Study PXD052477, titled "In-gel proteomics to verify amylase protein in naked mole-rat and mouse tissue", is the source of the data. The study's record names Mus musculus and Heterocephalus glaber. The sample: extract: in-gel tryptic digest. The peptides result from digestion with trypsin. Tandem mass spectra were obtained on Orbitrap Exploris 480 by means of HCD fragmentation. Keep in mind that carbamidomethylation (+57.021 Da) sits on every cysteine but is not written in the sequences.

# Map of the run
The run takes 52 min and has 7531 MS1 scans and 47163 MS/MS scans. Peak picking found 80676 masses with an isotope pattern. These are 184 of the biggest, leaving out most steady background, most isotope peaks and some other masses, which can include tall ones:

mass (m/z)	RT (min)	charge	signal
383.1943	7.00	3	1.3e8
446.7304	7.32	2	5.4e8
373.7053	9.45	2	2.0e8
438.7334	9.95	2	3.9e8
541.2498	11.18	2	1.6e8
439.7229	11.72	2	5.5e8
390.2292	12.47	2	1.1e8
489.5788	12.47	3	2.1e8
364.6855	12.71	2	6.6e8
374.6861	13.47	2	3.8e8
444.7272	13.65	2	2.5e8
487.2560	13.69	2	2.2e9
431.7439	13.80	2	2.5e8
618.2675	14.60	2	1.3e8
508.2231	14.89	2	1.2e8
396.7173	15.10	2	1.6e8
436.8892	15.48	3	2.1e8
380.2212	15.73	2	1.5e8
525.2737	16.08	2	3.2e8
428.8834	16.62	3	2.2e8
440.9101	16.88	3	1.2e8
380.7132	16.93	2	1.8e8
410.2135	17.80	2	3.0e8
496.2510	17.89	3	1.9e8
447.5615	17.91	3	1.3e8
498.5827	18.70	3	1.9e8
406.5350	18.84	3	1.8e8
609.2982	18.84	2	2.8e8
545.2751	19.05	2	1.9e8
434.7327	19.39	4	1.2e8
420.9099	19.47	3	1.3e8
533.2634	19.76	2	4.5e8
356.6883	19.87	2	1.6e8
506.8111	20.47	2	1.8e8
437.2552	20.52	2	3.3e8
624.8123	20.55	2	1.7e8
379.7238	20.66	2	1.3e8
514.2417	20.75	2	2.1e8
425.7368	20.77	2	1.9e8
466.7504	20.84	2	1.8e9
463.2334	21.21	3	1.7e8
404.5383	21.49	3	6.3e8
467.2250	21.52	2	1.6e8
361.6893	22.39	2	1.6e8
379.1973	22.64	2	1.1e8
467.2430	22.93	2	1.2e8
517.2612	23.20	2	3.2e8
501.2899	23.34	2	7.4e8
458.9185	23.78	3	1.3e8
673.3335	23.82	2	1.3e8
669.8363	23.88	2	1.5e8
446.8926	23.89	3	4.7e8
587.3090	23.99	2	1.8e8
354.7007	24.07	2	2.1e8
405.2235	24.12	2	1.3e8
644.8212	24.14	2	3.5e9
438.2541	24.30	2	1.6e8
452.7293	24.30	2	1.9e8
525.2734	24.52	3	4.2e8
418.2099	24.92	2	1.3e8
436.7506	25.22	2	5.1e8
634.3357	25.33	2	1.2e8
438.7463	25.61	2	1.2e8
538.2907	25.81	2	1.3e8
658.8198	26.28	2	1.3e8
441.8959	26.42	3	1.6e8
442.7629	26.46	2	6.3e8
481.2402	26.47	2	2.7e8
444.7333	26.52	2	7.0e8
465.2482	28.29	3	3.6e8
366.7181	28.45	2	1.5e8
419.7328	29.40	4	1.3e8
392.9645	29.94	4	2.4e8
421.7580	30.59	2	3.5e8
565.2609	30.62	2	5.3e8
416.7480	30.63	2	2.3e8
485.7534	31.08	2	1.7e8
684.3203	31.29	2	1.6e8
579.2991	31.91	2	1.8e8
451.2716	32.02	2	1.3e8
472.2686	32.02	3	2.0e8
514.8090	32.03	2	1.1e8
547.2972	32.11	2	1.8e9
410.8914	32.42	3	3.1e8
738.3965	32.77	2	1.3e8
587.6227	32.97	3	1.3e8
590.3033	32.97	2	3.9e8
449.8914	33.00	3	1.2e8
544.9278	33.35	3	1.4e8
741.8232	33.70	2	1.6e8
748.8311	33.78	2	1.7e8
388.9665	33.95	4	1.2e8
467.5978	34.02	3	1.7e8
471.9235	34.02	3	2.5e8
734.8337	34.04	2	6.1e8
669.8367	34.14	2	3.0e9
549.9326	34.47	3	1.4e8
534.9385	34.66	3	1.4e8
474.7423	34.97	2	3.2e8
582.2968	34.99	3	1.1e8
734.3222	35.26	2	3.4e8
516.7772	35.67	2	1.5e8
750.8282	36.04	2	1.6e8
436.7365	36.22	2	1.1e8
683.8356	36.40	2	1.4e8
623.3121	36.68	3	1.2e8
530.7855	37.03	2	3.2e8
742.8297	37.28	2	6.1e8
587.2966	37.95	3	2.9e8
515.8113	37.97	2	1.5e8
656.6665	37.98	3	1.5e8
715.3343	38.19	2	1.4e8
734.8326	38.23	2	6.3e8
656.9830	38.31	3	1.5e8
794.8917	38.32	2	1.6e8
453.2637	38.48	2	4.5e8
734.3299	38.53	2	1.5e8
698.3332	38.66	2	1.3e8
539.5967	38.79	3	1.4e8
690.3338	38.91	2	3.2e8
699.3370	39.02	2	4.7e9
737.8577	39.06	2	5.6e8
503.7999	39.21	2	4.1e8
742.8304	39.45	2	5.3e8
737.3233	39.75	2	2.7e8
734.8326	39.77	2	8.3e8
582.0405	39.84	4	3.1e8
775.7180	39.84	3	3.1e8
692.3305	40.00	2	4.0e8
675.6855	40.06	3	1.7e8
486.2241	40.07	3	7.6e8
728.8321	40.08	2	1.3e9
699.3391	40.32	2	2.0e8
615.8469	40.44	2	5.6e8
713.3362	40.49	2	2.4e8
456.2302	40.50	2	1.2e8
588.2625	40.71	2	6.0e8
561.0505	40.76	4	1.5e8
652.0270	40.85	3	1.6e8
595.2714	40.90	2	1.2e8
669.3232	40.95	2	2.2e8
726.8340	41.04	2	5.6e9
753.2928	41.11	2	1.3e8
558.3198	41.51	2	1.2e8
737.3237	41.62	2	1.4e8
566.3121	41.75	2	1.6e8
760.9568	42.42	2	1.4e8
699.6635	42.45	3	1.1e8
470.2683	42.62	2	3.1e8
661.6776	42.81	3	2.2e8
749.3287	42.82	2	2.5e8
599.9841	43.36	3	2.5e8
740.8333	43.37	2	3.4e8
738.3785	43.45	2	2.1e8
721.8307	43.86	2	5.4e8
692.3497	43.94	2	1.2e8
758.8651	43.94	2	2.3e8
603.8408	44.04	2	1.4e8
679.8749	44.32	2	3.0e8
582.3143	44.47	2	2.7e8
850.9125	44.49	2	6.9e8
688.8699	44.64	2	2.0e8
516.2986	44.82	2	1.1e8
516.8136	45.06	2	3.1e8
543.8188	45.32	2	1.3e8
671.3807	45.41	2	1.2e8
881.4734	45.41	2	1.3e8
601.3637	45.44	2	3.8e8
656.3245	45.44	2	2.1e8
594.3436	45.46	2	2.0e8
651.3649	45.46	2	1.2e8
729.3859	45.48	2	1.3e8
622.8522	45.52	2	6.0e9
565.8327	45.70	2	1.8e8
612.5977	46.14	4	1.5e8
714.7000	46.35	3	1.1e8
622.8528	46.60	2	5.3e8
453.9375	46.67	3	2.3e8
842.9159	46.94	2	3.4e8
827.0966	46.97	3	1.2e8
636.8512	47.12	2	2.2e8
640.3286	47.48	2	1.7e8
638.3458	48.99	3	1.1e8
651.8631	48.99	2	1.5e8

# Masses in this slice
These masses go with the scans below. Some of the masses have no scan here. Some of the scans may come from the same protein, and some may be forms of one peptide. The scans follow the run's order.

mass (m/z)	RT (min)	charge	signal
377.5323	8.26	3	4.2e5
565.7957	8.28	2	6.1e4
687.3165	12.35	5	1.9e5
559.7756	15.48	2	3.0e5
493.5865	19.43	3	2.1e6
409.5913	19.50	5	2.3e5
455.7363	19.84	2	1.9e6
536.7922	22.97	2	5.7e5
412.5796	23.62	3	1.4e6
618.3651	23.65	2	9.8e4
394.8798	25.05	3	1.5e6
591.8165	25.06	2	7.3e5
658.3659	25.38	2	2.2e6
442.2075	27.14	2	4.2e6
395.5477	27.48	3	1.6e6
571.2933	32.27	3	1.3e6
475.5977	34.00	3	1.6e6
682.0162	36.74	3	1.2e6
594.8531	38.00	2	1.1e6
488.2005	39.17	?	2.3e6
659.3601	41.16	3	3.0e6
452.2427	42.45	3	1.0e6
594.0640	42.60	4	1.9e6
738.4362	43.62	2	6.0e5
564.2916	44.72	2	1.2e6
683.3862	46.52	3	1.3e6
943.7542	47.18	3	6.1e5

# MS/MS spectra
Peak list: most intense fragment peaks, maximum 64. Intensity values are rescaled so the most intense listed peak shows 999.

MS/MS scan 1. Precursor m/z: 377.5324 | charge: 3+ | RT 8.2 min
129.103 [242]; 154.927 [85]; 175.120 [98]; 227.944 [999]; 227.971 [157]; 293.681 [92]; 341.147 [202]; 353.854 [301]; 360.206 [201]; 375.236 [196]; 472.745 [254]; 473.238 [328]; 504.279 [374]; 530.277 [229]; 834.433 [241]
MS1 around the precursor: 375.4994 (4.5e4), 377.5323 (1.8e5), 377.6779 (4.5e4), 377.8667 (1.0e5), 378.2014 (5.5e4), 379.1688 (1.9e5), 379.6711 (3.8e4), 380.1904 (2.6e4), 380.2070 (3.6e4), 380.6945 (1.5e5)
What it could be:
1. APQDSKETVR (prob. 99%)
Fragment ions: y1 at 175.120, int(PQD) at 341.147, y9^3 at 353.854, y6^2 at 360.206, y3 at 375.236, y8-H2O^2 at 472.745, y8-NH3^2 at 473.238, y4 at 504.279, y9^2 at 530.277, y7 at 834.433

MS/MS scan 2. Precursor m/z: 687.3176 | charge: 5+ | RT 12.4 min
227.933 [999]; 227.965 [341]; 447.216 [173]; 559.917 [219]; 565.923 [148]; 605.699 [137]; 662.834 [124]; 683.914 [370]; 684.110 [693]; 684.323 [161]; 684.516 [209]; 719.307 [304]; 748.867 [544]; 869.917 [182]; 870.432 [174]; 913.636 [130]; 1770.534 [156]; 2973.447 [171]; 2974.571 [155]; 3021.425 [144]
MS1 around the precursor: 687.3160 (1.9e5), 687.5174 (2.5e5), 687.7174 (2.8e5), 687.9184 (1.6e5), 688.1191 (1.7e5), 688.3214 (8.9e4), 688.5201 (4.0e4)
What it could be: unassigned

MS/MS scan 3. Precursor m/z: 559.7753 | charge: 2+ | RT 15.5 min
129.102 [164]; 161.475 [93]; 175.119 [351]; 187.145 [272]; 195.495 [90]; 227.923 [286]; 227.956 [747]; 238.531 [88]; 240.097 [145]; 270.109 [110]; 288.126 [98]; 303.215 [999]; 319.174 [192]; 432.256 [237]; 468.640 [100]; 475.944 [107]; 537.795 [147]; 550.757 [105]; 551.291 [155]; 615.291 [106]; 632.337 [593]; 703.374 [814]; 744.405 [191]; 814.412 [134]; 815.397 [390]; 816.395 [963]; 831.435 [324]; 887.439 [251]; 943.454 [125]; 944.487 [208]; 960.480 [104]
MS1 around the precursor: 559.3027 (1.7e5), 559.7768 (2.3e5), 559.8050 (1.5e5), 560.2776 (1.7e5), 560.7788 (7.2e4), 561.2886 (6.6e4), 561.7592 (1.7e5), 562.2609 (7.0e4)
What it could be:
1. ASEQAAEIGSR (prob. 99%)
Fragment ions: y1 at 175.119, b3-H2O at 270.109, y3 at 319.174, y4 at 432.256, y6 at 632.337, y7 at 703.374, y8-NH3 at 814.412, y8 at 831.435, y9-NH3 at 943.454, y9 at 960.480

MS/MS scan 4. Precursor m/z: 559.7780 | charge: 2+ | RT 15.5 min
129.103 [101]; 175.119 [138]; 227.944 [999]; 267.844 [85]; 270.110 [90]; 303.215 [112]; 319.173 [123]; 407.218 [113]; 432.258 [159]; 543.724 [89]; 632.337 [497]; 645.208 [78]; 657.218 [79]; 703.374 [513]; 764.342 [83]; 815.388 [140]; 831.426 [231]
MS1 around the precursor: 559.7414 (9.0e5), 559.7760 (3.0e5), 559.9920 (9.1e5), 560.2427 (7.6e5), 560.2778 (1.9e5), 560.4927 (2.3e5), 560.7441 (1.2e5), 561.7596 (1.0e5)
The same precursor as scan 3 and at about the same time. The peaks in common include scan 3's y1, y3, y4, y6, y7 and y8.
What it could be:
1. ASEQAAEIGSR (prob. 98%)
Fragment ions: y1 at 175.119, b3-H2O at 270.110, y3 at 319.173, y8-H2O^2 at 407.218, y4 at 432.258, y6 at 632.337, y7 at 703.374, y8 at 831.426

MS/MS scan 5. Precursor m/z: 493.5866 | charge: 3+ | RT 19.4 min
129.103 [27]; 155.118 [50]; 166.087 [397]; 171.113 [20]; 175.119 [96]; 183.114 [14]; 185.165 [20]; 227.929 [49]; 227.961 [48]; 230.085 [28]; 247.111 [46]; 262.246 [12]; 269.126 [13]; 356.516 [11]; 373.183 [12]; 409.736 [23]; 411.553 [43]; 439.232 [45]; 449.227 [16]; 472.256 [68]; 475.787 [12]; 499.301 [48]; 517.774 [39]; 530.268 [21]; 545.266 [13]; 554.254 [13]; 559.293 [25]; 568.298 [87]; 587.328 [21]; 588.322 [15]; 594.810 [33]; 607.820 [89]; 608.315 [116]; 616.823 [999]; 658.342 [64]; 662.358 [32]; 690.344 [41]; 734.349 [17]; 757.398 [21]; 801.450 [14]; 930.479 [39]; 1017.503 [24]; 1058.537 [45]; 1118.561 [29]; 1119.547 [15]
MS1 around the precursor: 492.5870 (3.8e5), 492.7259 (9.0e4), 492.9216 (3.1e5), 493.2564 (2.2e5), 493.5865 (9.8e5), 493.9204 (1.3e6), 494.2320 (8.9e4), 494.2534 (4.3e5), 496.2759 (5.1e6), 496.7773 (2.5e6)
What it could be:
1. VM[Oxidation]PTSERYPVQR (prob. 99%)
Fragment ions: y1 at 175.119, b2-CH4SO at 183.114, b2 at 247.111, int(SER) at 373.183, y6^2 at 409.736, y10^3 at 411.553, p-CH4SO^3 at 472.256, y4 at 499.301, y8^2 at 517.774, y9-H2O^2 at 559.293, y9^2 at 568.298, y10-H2O^2 at 607.820, y10-NH3^2 at 608.315, y10^2 at 616.823, y11-CH4SO^2 at 658.342, y5 at 662.358, y11^2 at 690.344, int(PTSERY) at 734.349, y7-NH3 at 930.479, y9-NH3 at 1118.561

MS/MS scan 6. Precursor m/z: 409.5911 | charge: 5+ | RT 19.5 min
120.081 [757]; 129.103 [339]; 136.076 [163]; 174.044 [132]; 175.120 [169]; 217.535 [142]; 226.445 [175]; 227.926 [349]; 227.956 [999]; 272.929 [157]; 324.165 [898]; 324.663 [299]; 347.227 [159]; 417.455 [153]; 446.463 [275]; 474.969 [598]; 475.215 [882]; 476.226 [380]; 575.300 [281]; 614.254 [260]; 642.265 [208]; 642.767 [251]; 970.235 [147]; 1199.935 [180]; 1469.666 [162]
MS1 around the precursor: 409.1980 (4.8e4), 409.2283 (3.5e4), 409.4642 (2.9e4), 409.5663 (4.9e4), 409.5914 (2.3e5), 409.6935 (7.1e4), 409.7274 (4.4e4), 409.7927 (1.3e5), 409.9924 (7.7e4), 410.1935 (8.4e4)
What it could be: not identified

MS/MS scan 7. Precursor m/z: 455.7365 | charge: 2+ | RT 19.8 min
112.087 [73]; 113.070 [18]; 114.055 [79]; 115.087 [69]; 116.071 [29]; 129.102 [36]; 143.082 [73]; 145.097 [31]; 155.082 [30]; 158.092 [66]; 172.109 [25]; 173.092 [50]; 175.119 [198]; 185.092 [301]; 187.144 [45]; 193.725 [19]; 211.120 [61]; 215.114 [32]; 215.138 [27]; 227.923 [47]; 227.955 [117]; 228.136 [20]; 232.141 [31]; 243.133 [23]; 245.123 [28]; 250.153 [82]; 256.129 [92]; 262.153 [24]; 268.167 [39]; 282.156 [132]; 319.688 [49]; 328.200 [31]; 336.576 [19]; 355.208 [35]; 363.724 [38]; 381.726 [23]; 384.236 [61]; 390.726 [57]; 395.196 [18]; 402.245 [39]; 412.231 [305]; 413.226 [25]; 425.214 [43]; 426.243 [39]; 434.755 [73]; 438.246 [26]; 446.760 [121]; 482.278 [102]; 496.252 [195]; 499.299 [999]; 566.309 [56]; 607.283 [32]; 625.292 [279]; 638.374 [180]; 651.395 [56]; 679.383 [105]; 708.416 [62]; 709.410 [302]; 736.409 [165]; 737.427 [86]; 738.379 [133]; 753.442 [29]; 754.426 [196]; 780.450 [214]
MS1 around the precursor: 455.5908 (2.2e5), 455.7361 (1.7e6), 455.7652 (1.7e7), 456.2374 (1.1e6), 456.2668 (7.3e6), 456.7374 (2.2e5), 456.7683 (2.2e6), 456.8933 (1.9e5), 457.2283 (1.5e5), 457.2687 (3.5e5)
What it could be:
1. ATIEAYSR (prob. 99%)
Fragment ions: imm R-NH3 at 112.087, a2 at 145.097, b2-H2O at 155.082, y1-NH3 at 158.092, b2 at 173.092, y1 at 175.119, y2-NH3 at 245.123, y2 at 262.153, b3-H2O at 268.167, y3 at 425.214, y4 at 496.252, y5-H2O at 607.283, y5 at 625.292, y6 at 738.379

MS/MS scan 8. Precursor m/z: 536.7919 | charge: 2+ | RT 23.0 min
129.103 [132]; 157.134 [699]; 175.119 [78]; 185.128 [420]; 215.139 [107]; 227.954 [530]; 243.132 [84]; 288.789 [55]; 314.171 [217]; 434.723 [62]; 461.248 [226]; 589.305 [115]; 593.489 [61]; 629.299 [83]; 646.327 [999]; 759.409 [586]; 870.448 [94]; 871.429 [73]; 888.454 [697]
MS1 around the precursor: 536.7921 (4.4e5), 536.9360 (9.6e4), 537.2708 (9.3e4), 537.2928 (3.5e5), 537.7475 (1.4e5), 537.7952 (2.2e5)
What it could be:
1. AIELGQGQTR (prob. 99%)
Fragment ions: a2 at 157.134, y1 at 175.119, b2 at 185.128, int(IE-CO) at 215.139, int(IE) at 243.132, b3 at 314.171, y4 at 461.248, y5 at 589.305, y6-NH3 at 629.299, y6 at 646.327, y7 at 759.409, y8-H2O at 870.448, y8-NH3 at 871.429, y8 at 888.454

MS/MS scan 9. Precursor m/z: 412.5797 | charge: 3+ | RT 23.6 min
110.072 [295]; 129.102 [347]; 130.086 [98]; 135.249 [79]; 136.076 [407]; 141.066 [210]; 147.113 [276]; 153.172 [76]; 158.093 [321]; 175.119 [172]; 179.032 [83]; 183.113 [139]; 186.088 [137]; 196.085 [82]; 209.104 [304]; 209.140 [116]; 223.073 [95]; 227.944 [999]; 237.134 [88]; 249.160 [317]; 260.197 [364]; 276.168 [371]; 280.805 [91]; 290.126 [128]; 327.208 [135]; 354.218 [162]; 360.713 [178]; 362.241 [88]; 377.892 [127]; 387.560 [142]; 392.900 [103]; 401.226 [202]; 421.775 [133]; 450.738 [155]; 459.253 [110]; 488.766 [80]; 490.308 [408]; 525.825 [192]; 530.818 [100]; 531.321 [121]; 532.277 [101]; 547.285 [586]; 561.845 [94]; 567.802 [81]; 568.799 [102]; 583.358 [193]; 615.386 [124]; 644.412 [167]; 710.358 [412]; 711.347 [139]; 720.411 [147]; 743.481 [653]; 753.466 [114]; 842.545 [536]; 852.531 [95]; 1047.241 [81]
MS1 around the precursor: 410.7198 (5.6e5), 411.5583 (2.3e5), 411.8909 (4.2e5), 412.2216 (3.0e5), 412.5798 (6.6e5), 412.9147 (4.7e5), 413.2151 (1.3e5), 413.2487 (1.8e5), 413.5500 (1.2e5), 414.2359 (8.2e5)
What it could be:
1. NAAHVVIRDLK (prob. 99%)
Fragment ions: imm H at 110.072, y1-H2O at 129.102, y1-NH3 at 130.086, y1 at 147.113, a2 at 158.093, b2 at 186.088, y2 at 260.197, y8^3 at 327.208, y7^2 at 421.775, b9^2 at 488.766, y8^2 at 490.308, y9^2 at 525.825, y4 at 531.321, y5 at 644.412, y6 at 743.481, y7 at 842.545

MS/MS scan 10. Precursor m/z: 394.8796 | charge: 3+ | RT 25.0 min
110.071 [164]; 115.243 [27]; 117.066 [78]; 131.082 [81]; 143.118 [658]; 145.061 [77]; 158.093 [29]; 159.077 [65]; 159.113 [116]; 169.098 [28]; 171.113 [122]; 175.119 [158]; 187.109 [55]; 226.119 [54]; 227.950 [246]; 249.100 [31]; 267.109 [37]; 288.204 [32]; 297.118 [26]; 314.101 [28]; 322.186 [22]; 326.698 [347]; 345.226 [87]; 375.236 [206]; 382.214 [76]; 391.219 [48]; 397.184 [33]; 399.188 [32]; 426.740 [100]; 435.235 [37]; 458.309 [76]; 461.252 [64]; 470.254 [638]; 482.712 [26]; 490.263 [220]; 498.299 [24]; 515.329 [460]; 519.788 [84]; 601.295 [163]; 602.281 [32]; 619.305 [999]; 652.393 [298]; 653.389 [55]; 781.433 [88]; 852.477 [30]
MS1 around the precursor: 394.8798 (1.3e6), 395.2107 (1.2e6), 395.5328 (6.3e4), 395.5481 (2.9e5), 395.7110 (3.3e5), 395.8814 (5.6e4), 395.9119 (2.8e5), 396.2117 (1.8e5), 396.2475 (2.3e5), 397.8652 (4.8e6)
What it could be:
1. GSVSAEHGLGLR (prob. 99%)
Fragment ions: imm H at 110.071, a2 at 117.066, int(SA-CO) at 131.082, int(GL-CO) at 143.118, b2 at 145.061, y1-NH3 at 158.093, int(SA) at 159.077, int(SV-CO) at 159.113, int(SV-H2O) at 169.098, int(GL) at 171.113, y1 at 175.119, int(SV) at 187.109, b3-H2O at 226.119, int(EH-H2O) at 249.100, int(EH) at 267.109, y2 at 288.204, y6^2 at 326.698, y3 at 345.226, y7-H2O^2 at 382.214, y7^2 at 391.219, y8^2 at 426.740, y4 at 458.309, y9-H2O^2 at 461.252, y9^2 at 470.254, y5-NH3 at 498.299, y5 at 515.329, y10^2 at 519.788, y6 at 652.393, y7 at 781.433, y8 at 852.477

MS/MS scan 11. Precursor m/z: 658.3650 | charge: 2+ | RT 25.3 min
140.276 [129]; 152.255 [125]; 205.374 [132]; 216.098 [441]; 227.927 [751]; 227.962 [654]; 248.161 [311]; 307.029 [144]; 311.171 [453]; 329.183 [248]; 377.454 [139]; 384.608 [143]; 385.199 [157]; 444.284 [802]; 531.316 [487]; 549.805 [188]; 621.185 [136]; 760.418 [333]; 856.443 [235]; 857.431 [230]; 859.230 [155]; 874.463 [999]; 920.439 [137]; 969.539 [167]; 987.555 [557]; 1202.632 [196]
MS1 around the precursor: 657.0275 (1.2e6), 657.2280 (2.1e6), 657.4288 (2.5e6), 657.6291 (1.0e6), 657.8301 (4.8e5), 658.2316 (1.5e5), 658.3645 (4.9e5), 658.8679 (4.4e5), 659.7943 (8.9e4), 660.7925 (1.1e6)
What it could be:
1. ISQLNTQSPVTK (prob. 99%)
Fragment ions: int(SQ) at 216.098, y2 at 248.161, b3-H2O at 311.171, b3 at 329.183, y4 at 444.284, y5 at 531.316, y7 at 760.418, y8-H2O at 856.443, y8-NH3 at 857.431, y8 at 874.463, y9-H2O at 969.539, y9 at 987.555, y11 at 1202.632

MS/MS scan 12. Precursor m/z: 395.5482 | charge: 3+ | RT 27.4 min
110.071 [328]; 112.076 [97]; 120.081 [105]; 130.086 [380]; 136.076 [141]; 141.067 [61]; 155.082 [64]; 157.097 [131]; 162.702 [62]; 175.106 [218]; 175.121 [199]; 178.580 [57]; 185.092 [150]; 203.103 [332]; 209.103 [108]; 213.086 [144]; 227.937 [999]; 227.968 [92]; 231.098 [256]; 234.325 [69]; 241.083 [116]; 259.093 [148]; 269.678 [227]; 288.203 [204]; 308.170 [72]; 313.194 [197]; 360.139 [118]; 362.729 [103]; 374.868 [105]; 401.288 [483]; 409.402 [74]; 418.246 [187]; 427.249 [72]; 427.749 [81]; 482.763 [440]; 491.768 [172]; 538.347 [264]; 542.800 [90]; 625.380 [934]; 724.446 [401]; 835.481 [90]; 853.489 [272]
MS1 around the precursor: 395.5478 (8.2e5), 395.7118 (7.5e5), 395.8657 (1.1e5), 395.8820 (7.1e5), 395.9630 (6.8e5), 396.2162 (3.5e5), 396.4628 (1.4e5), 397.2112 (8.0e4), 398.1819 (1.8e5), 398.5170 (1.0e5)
What it could be:
1. TTEEVSHILR (prob. 99%)
Fragment ions: imm H at 110.071, a2 at 175.106, y1 at 175.121, b2-H2O at 185.092, b2 at 203.103, int(TE-H2O) at 213.086, int(TE) at 231.098, int(EE-H2O) at 241.083, int(EE) at 259.093, y4^2 at 269.678, y2 at 288.203, y5^2 at 313.194, int(TEE) at 360.139, y6^2 at 362.729, y3 at 401.288, y7-H2O^2 at 418.246, y7^2 at 427.249, y8-H2O^2 at 482.763, y8^2 at 491.768, y4 at 538.347, y5 at 625.380, y6 at 724.446, y7-H2O at 835.481, y7 at 853.489

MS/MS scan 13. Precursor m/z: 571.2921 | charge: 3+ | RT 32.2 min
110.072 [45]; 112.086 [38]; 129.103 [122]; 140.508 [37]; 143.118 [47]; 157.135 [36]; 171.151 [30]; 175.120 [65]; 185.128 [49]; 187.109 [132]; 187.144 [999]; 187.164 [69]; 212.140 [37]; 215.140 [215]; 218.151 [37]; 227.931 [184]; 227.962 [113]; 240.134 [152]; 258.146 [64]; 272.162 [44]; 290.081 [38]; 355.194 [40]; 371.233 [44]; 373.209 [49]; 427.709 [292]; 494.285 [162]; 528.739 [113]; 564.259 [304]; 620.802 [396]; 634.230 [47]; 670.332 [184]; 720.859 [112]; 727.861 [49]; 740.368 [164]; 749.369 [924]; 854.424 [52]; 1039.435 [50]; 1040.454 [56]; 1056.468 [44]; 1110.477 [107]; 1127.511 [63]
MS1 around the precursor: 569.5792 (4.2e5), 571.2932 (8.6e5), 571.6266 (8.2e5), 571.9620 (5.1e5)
What it could be:
1. TLGTVIASDTSGDYRR (prob. 99%)
Fragment ions: imm R-NH3 at 112.086, int(IA-CO) at 157.135, y1 at 175.120, int(IA) at 185.128, a2 at 187.144, b2 at 215.140, int(GTV-H2O) at 240.134, int(GTV) at 258.146, b3 at 272.162, b4-H2O at 355.194, int(LGTV) at 371.233, b4 at 373.209, y7^2 at 427.709, y3 at 494.285, y9^2 at 528.739, y10^2 at 564.259, y11^2 at 620.802, y12^2 at 670.332, y13^2 at 720.859, y14-H2O^2 at 740.368, y14^2 at 749.369, y9 at 1056.468, y10-NH3 at 1110.477, y10 at 1127.511

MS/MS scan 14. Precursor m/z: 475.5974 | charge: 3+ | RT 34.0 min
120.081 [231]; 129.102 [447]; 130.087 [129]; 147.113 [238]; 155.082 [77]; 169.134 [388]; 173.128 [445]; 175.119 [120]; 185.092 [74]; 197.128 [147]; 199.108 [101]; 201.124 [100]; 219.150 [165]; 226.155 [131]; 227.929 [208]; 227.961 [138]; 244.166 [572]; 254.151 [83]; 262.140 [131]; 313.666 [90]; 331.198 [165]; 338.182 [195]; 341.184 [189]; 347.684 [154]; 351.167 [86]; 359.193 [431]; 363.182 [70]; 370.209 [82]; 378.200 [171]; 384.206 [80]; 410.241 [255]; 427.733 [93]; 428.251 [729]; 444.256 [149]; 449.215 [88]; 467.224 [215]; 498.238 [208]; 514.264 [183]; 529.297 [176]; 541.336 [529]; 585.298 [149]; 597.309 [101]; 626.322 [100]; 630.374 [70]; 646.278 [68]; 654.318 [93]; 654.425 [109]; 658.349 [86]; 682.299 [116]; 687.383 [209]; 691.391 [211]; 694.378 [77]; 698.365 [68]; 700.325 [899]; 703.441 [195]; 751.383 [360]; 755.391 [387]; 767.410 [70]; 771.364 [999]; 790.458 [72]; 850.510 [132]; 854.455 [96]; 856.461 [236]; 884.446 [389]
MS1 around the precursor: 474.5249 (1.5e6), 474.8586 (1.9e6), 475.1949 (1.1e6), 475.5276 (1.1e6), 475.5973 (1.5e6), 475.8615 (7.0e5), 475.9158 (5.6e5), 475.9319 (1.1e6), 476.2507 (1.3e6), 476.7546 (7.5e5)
What it could be:
1. LREDADAILPSPK (prob. 99%)
Fragment ions: y1-H2O at 129.102, y1-NH3 at 130.087, y1 at 147.113, y2-H2O at 226.155, y2 at 244.166, y3 at 331.198, y4-H2O at 410.241, y4 at 428.251, b4 at 514.264, y5 at 541.336, b5 at 585.298, y6 at 654.425, b6 at 700.325, b7 at 771.364, b8 at 884.446

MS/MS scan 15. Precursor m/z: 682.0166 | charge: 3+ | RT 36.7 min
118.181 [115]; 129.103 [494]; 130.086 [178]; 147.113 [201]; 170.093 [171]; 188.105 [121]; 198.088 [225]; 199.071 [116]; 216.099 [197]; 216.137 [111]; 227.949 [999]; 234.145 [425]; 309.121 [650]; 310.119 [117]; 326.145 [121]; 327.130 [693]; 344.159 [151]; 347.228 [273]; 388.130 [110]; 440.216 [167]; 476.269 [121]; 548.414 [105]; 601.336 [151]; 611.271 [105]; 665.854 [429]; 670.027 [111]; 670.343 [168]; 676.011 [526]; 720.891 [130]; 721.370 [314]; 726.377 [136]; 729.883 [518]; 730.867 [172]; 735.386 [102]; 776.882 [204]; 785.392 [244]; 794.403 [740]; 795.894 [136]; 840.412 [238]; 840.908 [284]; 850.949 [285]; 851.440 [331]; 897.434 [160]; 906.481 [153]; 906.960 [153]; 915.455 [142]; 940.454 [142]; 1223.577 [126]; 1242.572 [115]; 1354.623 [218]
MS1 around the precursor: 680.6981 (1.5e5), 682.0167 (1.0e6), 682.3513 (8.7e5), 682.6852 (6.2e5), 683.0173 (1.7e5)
What it could be:
1. QSQLEQEEQQRLAELSK (prob. 99%)
Fragment ions: y1-H2O at 129.103, y1-NH3 at 130.086, y1 at 147.113, a2 at 188.105, b2-H2O at 198.088, b2-NH3 at 199.071, b2 at 216.099, y2-H2O at 216.137, y2 at 234.145, b3-H2O at 326.145, b3-NH3 at 327.130, b3 at 344.159, y3 at 347.228, b4-NH3 at 440.216, y4 at 476.269, y10^2 at 601.336, y11^2 at 665.854, p-H2O^3 at 676.011, y12-NH3^2 at 721.370, y12^2 at 729.883, y13-H2O^2 at 785.392, y13^2 at 794.403, b14-H2O^2 at 840.412, b14-NH3^2 at 840.908, y14^2 at 850.949, b15-NH3^2 at 897.434, b16-H2O^2 at 940.454

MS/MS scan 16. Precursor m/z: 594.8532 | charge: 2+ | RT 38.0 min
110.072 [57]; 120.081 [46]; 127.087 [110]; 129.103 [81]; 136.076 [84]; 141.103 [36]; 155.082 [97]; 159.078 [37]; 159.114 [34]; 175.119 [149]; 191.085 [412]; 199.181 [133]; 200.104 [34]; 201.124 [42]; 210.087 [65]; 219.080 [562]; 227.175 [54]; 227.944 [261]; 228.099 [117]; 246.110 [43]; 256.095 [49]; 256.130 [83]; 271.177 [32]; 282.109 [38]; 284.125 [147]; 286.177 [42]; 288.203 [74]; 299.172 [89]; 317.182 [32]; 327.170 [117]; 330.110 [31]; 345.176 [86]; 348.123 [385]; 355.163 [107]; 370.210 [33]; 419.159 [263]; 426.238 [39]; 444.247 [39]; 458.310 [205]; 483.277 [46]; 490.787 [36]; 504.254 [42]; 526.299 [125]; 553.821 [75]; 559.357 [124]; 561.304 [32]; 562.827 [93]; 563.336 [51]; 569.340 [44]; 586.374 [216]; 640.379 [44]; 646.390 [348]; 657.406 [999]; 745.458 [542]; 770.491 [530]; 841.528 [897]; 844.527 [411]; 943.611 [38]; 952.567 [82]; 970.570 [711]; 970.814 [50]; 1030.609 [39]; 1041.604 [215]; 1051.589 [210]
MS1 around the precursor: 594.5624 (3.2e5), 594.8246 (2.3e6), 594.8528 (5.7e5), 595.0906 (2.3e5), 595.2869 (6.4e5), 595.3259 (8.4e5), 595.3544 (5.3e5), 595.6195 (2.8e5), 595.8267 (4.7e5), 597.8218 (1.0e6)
What it could be:
1. ASSVVVSGTLIR (prob. 98%)
Fragment ions: b2 at 159.078, y1 at 175.119, b3-H2O at 228.099, b3 at 246.110, y2-NH3 at 271.177, int(SVV) at 286.177, y2 at 288.203, a4 at 317.182, b4-H2O at 327.170, b4 at 345.176, b5-H2O at 426.238, b5 at 444.247, y5 at 559.357, y6 at 646.390, y7 at 745.458, y8 at 844.527
Apparently also in the isolation window: M[Oxidation]AEAIAQGLIR (2+), giving b2 at 219.080, b3 at 348.123, b4 at 419.159, y4 at 458.310, y6 at 657.406, y7 at 770.491, y8 at 841.528, y9 at 970.570, y10 at 1041.604

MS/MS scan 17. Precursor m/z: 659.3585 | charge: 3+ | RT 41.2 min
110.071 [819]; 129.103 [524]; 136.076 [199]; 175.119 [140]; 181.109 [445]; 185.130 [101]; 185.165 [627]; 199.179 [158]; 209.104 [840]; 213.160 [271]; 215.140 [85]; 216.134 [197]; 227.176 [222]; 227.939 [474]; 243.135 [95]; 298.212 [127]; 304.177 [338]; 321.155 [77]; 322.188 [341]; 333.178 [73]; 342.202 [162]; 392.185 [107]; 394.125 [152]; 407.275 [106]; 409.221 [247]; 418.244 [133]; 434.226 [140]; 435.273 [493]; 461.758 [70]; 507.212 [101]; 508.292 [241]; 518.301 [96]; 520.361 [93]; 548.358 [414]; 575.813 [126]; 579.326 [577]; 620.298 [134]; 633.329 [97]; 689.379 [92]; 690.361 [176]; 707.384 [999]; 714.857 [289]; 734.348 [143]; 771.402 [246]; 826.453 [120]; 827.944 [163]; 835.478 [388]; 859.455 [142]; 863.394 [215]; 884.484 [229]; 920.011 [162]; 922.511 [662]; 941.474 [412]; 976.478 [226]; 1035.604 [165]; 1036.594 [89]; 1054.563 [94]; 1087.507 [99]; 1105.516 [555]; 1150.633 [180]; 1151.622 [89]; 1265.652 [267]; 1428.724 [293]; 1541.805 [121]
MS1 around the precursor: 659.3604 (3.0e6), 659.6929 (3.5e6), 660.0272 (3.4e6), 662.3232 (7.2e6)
What it could be:
1. HALIIYDDLSKQAVAYR (prob. 99%)
Fragment ions: imm H at 110.071, imm Y at 136.076, y1 at 175.119, a2 at 181.109, int(AL) at 185.130, int(LI-CO) at 199.179, b2 at 209.104, int(SK) at 216.134, int(LI) at 227.176, int(ALI) at 298.212, b3-H2O at 304.177, y2-NH3 at 321.155, b3 at 322.188, int(IYD) at 392.185, int(YDD) at 394.125, a4 at 407.275, y3 at 409.221, y7^2 at 418.244, b4 at 435.273, y8^2 at 461.758, int(IYDD) at 507.212, y4 at 508.292, y9^2 at 518.301, a5 at 520.361, b5 at 548.358, y10^2 at 575.813, y5 at 579.326, y11^2 at 633.329, y6-NH3 at 690.361, y6 at 707.384, y12^2 at 714.857, y13^2 at 771.402, b7 at 826.453, y14^2 at 827.944, y7 at 835.478, y15^2 at 884.484, y16^2 at 920.011, y8 at 922.511, b8 at 941.474, y9 at 1035.604, b9 at 1054.563, y10 at 1150.633, y11 at 1265.652, y12 at 1428.724, y13 at 1541.805

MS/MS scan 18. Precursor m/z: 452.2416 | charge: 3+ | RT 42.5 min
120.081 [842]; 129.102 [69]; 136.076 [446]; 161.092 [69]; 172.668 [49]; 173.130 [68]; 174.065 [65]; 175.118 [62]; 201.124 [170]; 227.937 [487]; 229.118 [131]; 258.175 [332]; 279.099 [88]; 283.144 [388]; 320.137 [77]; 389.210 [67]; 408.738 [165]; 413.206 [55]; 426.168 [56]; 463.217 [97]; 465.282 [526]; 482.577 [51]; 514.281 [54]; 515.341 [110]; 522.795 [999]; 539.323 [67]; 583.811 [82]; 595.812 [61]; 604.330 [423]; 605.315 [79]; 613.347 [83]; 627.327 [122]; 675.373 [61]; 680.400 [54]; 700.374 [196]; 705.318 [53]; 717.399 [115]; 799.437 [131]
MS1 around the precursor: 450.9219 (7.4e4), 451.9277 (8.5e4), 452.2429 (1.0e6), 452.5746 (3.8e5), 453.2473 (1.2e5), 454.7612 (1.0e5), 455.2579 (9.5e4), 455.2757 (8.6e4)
What it could be:
1. FYDLVSDLRAR (prob. 99%)
Fragment ions: imm F at 120.081, imm Y at 136.076, y1 at 175.118, int(DL-CO) at 201.124, int(DL) at 229.118, y4^2 at 258.175, int(YD) at 279.099, a2 at 283.144, y7^2 at 408.738, b3 at 426.168, y8^2 at 465.282, y9-NH3^2 at 514.281, y4 at 515.341, y9^2 at 522.795, y10-NH3^2 at 595.812, y10^2 at 604.330, y5-NH3 at 613.347, y6-NH3 at 700.374, y6 at 717.399, y7-NH3 at 799.437

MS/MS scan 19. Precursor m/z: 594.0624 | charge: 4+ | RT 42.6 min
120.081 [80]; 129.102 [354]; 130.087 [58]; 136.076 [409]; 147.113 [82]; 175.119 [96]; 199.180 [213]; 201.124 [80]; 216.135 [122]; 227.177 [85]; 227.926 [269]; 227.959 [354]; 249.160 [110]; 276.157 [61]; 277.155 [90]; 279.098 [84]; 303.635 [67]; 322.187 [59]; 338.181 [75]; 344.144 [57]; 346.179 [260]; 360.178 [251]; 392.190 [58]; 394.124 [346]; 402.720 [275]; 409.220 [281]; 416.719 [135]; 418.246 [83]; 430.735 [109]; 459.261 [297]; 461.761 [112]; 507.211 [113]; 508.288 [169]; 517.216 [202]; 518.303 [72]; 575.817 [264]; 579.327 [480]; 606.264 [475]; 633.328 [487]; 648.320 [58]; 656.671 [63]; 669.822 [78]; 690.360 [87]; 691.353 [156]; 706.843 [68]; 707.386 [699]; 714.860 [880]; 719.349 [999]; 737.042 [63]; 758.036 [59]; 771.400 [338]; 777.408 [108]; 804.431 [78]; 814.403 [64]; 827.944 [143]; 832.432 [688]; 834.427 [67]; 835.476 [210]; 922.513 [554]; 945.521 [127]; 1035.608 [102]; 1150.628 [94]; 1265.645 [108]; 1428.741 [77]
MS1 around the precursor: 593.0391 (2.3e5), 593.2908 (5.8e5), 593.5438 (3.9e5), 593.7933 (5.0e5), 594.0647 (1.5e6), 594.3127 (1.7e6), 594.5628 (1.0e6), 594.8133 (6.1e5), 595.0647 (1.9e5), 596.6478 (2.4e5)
Against scan 17, the neutral mass is about 397.17 Da heavier. The peaks in common include that scan's y9^2, y10, y10^2, y11, y11^2, y12^2, y13^2 and y14^2. Shifted by that mass: scan 17's b2 to 606.264 (b6 here), b3 to 719.349 (b7 here), b4 to 832.432 (b8 here), b5 to 945.521 (b9 here).
What it could be:
1. DN[Ammonia-loss]GKHALIIYDDLSKQAVAYR (prob. 70%)
2. other (prob. 30%)
Fragment ions: imm Y at 136.076, y1 at 175.119, int(LI-CO) at 199.180, int(LS) at 201.124, int(SK) at 216.135, int(LI) at 227.177, int(IY-CO) at 249.160, int(IY) at 277.155, int(YD) at 279.098, b6^2 at 303.635, int(HAL) at 322.187, y2 at 338.181, int(DDL) at 344.144, b7^2 at 360.178, y3-NH3 at 392.190, int(YDD) at 394.124, y3 at 409.220, b8^2 at 416.719, y7^2 at 418.246, y8^2 at 461.761, int(IYDD) at 507.211, y4 at 508.288, b5-H2O at 517.216, y9^2 at 518.303, y10^2 at 575.817, y5 at 579.327, b6 at 606.264, y11^2 at 633.328, b12^2 at 669.822, y6-NH3 at 690.360, a7 at 691.353, y6 at 707.386, y12^2 at 714.860, b7 at 719.349, y13^2 at 771.400, y14^2 at 827.944, b8 at 832.432, y7 at 835.476, y8 at 922.513, b9 at 945.521, y9 at 1035.608, y10 at 1150.628, y11 at 1265.645

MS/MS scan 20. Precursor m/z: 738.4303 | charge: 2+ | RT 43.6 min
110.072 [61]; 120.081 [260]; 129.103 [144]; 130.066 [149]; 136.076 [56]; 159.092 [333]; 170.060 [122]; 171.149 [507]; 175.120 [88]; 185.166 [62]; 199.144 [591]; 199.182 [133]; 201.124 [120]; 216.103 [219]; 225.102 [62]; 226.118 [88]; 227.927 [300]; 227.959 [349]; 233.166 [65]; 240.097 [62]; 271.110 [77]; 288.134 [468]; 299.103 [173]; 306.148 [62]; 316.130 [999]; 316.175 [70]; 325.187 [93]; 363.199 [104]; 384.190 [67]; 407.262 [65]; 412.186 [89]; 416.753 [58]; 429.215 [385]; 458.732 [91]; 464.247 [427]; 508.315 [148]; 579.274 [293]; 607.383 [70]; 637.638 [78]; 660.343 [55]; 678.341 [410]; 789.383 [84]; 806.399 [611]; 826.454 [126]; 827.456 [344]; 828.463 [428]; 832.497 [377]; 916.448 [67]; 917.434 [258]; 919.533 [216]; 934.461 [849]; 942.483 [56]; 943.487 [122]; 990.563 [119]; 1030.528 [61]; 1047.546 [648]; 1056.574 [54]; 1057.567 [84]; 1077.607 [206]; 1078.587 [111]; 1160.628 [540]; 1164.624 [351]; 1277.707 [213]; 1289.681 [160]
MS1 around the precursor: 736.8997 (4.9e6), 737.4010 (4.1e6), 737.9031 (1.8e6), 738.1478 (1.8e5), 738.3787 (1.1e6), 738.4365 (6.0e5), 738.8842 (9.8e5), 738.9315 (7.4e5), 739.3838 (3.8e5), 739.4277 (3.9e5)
What it could be:
1. VVLSSASPQVTFLK (prob. 99%)
Fragment ions: imm F at 120.081, y1-H2O at 129.103, a2 at 171.149, b2 at 199.144, int(PQV) at 325.187, int(ASPQ) at 384.190, y3 at 407.262, y7^2 at 416.753, y4 at 508.315, y5 at 607.383, y7 at 832.497, y8 at 919.533, y9 at 990.563, y10 at 1077.607, y11 at 1164.624, y12 at 1277.707
Apparently also in the isolation window: WELLQQVDTSTR (2+), giving y1 at 175.120, b2 at 316.130, y3 at 363.199, b3 at 429.215, y4 at 464.247, y5 at 579.274, y6 at 678.341, y7 at 806.399, y8 at 934.461, y9 at 1047.546, y10 at 1160.628, y11 at 1289.681

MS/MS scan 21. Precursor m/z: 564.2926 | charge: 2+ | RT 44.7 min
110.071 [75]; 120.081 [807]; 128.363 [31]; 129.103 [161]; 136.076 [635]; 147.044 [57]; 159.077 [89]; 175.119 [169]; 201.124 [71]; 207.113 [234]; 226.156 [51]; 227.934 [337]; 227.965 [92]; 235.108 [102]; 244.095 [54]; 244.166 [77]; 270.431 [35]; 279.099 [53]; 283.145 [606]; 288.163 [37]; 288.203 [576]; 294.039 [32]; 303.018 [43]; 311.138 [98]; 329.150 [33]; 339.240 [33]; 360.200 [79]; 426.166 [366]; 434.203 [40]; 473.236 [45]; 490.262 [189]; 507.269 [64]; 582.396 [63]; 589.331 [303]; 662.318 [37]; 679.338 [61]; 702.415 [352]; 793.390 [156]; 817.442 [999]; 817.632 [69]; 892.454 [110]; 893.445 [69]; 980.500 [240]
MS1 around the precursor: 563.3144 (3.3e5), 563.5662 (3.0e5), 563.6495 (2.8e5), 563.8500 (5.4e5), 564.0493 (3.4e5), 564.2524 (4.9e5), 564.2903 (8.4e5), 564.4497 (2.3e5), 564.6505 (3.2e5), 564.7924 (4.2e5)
Compared with scan 18, the neutral mass is about 227.13 Da lighter. The peaks in common include that scan's b3 and y1. Shifted by that mass: that scan's y4 to 288.203 (y2 here), y6 to 490.262 (y4 here).
What it could be:
1. FYDLVSDLR (prob. 99%)
Fragment ions: imm F at 120.081, imm Y at 136.076, y1 at 175.119, int(YD) at 279.099, a2 at 283.145, y2 at 288.203, b2 at 311.138, b3 at 426.166, y4-NH3 at 473.236, y4 at 490.262, y5 at 589.331, y6 at 702.415, y7 at 817.442, y8 at 980.500

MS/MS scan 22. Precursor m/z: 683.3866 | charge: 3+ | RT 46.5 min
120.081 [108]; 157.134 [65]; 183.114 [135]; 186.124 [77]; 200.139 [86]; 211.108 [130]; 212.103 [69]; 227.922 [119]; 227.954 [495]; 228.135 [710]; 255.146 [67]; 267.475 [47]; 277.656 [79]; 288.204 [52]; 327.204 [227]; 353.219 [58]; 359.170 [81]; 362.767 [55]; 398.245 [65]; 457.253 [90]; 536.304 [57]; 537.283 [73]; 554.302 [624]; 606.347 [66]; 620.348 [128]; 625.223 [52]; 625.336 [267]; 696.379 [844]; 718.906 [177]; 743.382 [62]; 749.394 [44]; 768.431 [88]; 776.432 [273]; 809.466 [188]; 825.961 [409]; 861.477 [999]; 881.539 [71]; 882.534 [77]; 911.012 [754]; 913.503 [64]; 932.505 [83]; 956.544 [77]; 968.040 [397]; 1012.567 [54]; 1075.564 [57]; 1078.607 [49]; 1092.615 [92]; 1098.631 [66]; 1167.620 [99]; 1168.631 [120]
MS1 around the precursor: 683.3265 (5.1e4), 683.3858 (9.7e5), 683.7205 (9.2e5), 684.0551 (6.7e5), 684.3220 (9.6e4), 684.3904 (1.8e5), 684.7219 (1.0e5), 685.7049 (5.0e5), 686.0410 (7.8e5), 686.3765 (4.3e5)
What it could be:
1. INVAVDRLPNFLAAPNAPR (prob. 99%)
Fragment ions: imm F at 120.081, a2 at 200.139, b2-NH3 at 211.108, int(PN) at 212.103, b2 at 228.135, y2-NH3 at 255.146, y5^2 at 277.656, b3 at 327.204, int(LAAP) at 353.219, int(PNF) at 359.170, b4 at 398.245, y4 at 457.253, y5-NH3 at 537.283, y5 at 554.302, b11^2 at 620.348, y6 at 625.336, y7 at 696.379, y13^2 at 718.906, b7 at 768.431, y14^2 at 776.432, y8 at 809.466, y15^2 at 825.961, y16^2 at 861.477, y17^2 at 911.012, y9 at 956.544, y18^2 at 968.040, b10 at 1092.615, y11 at 1167.620, y11+i at 1168.631

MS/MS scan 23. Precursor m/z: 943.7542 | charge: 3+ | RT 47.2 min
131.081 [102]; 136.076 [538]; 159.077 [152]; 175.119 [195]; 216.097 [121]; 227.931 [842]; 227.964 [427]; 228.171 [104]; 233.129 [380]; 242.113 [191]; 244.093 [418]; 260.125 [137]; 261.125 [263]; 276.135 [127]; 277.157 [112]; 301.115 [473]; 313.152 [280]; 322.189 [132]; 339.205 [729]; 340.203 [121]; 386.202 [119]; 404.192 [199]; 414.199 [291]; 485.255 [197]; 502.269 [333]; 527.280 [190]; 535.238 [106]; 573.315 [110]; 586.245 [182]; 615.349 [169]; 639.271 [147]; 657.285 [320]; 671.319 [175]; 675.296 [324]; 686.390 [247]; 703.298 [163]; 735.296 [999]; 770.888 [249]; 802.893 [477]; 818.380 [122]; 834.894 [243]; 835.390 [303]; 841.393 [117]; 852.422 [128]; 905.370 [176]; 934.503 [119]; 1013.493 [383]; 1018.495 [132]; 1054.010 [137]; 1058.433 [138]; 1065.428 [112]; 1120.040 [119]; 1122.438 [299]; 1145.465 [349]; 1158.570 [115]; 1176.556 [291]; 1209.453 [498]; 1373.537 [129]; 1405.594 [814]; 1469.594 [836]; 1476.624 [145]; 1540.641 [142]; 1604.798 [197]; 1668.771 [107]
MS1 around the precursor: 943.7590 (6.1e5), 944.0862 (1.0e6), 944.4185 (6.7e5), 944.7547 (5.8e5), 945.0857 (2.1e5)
What it could be:
1. SATASDAAPLQYLAPYSGCSM[Oxidation]GEYFR (prob. 99%)
Fragment ions: a2 at 131.081, imm Y at 136.076, b2 at 159.077, y1 at 175.119, b3-H2O at 242.113, b3 at 260.125, b4-H2O at 313.152, y2 at 322.189, int(PLQ) at 339.205, y3 at 485.255, int(PLQY) at 502.269, b7-H2O at 586.245, int(PLQYL) at 615.349, b8-H2O at 657.285, y5 at 671.319, b8 at 675.296, int(PLQYLA) at 686.390, y12-CH4SO^2 at 703.298, y12^2 at 735.296, b11 at 1013.493, y9-CH4SO at 1058.433, y8 at 1065.428, y9 at 1122.438, y10-CH4SO at 1145.465, b12 at 1176.556, y12-CH4SO at 1405.594, y12 at 1469.594, y13-CH4SO at 1476.624, y13 at 1540.641

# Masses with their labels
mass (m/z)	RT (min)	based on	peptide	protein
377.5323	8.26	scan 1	APQDSKETVR	Crb3
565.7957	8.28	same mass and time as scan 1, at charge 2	APQDSKETVR	Crb3
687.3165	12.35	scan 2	unlabelled	-
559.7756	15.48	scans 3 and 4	ASEQAAEIGSR	Mitochondrial import inner membrane translocase subunit TIM50 (G5BJD5)
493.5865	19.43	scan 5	VM[Oxidation]PTSERYPVQR	D2hgdh
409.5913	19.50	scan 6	unlabelled	-
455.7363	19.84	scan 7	ATIEAYSR	Anxa7
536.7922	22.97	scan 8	AIELGQGQTR	FAH
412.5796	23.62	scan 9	NAAHVVIRDLK	Pyroxd2
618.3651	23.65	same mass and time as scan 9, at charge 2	NAAHVVIRDLK	Pyroxd2
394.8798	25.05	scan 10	GSVSAEHGLGLR	D2hgdh
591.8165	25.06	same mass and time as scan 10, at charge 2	GSVSAEHGLGLR	D2hgdh
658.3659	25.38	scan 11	ISQLNTQSPVTK	Pyroxd2
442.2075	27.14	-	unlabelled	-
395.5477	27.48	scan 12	TTEEVSHILR	D2hgdh
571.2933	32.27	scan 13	TLGTVIASDTSGDYRR	Anxa7
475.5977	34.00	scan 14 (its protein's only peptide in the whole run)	LREDADAILPSPK	Solute carrier family 25 member 42 (G5C5B9) (rests on one peptide)
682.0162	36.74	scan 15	QSQLEQEEQQRLAELSK	Mitochondrial import inner membrane translocase subunit TIM50 (G5BJD5)
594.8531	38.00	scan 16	ASSVVVSGTLIR	FAH
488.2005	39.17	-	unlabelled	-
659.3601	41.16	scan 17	HALIIYDDLSKQAVAYR	Atp5f1a
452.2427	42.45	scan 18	FYDLVSDLRAR	D2hgdh
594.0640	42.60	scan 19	DN[Ammonia-loss]GKHALIIYDDLSKQAVAYR (uncertain)	Atp5f1a, if the peptide is right
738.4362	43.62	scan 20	VVLSSASPQVTFLK	Pyroxd2
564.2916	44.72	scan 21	FYDLVSDLR	D2hgdh
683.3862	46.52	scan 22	INVAVDRLPNFLAAPNAPR	Pyroxd2
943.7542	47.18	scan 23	SATASDAAPLQYLAPYSGCSM[Oxidation]GEYFR	Atp5f1a

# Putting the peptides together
- Scans 3, 4 and 15: 2 peptides of Mitochondrial import inner membrane translocase subunit TIM50 (GW7_14972, G5BJD5, Heterocephalus glaber). These scans cover residues 133-143 and 415-431 of its 453 residues.
- Scans 5, 10, 12, 18 and 21: 5 peptides of D-2-hydroxyglutarate dehydrogenase, mitochondrial (D2hgdh, A0AAX6S3A4, Heterocephalus glaber). These scans cover residues 62-73, 157-166, 460-470 and 519-530 of its 570 residues.
- Scans 7 and 13: 2 peptides of Annexin (Anxa7, G5C7G6, Heterocephalus glaber). These scans cover residues 379-386 and 466-481 of its 489 residues.
- Scans 8 and 16: 2 peptides of Fumarylacetoacetase (FAH, G5BEY2, Heterocephalus glaber). These scans cover residues 163-174 and 372-381 of its 419 residues.
- Scans 9, 11, 20 and 22: 4 peptides of Pyridine nucleotide-disulfide oxidoreductase domain-containing protein 2 (Pyroxd2, A0AAX6NWL4, Heterocephalus glaber). These scans cover residues 337-350, 365-395 and 569-579 of its 581 residues.
- Scans 17 and 23: 2 peptides of ATP synthase F(1) complex subunit alpha, mitochondrial (Atp5f1a, Q03265, Mus musculus). These scans cover residues 276-301 and 306-322 of its 553 residues. Scan 19 may belong here too.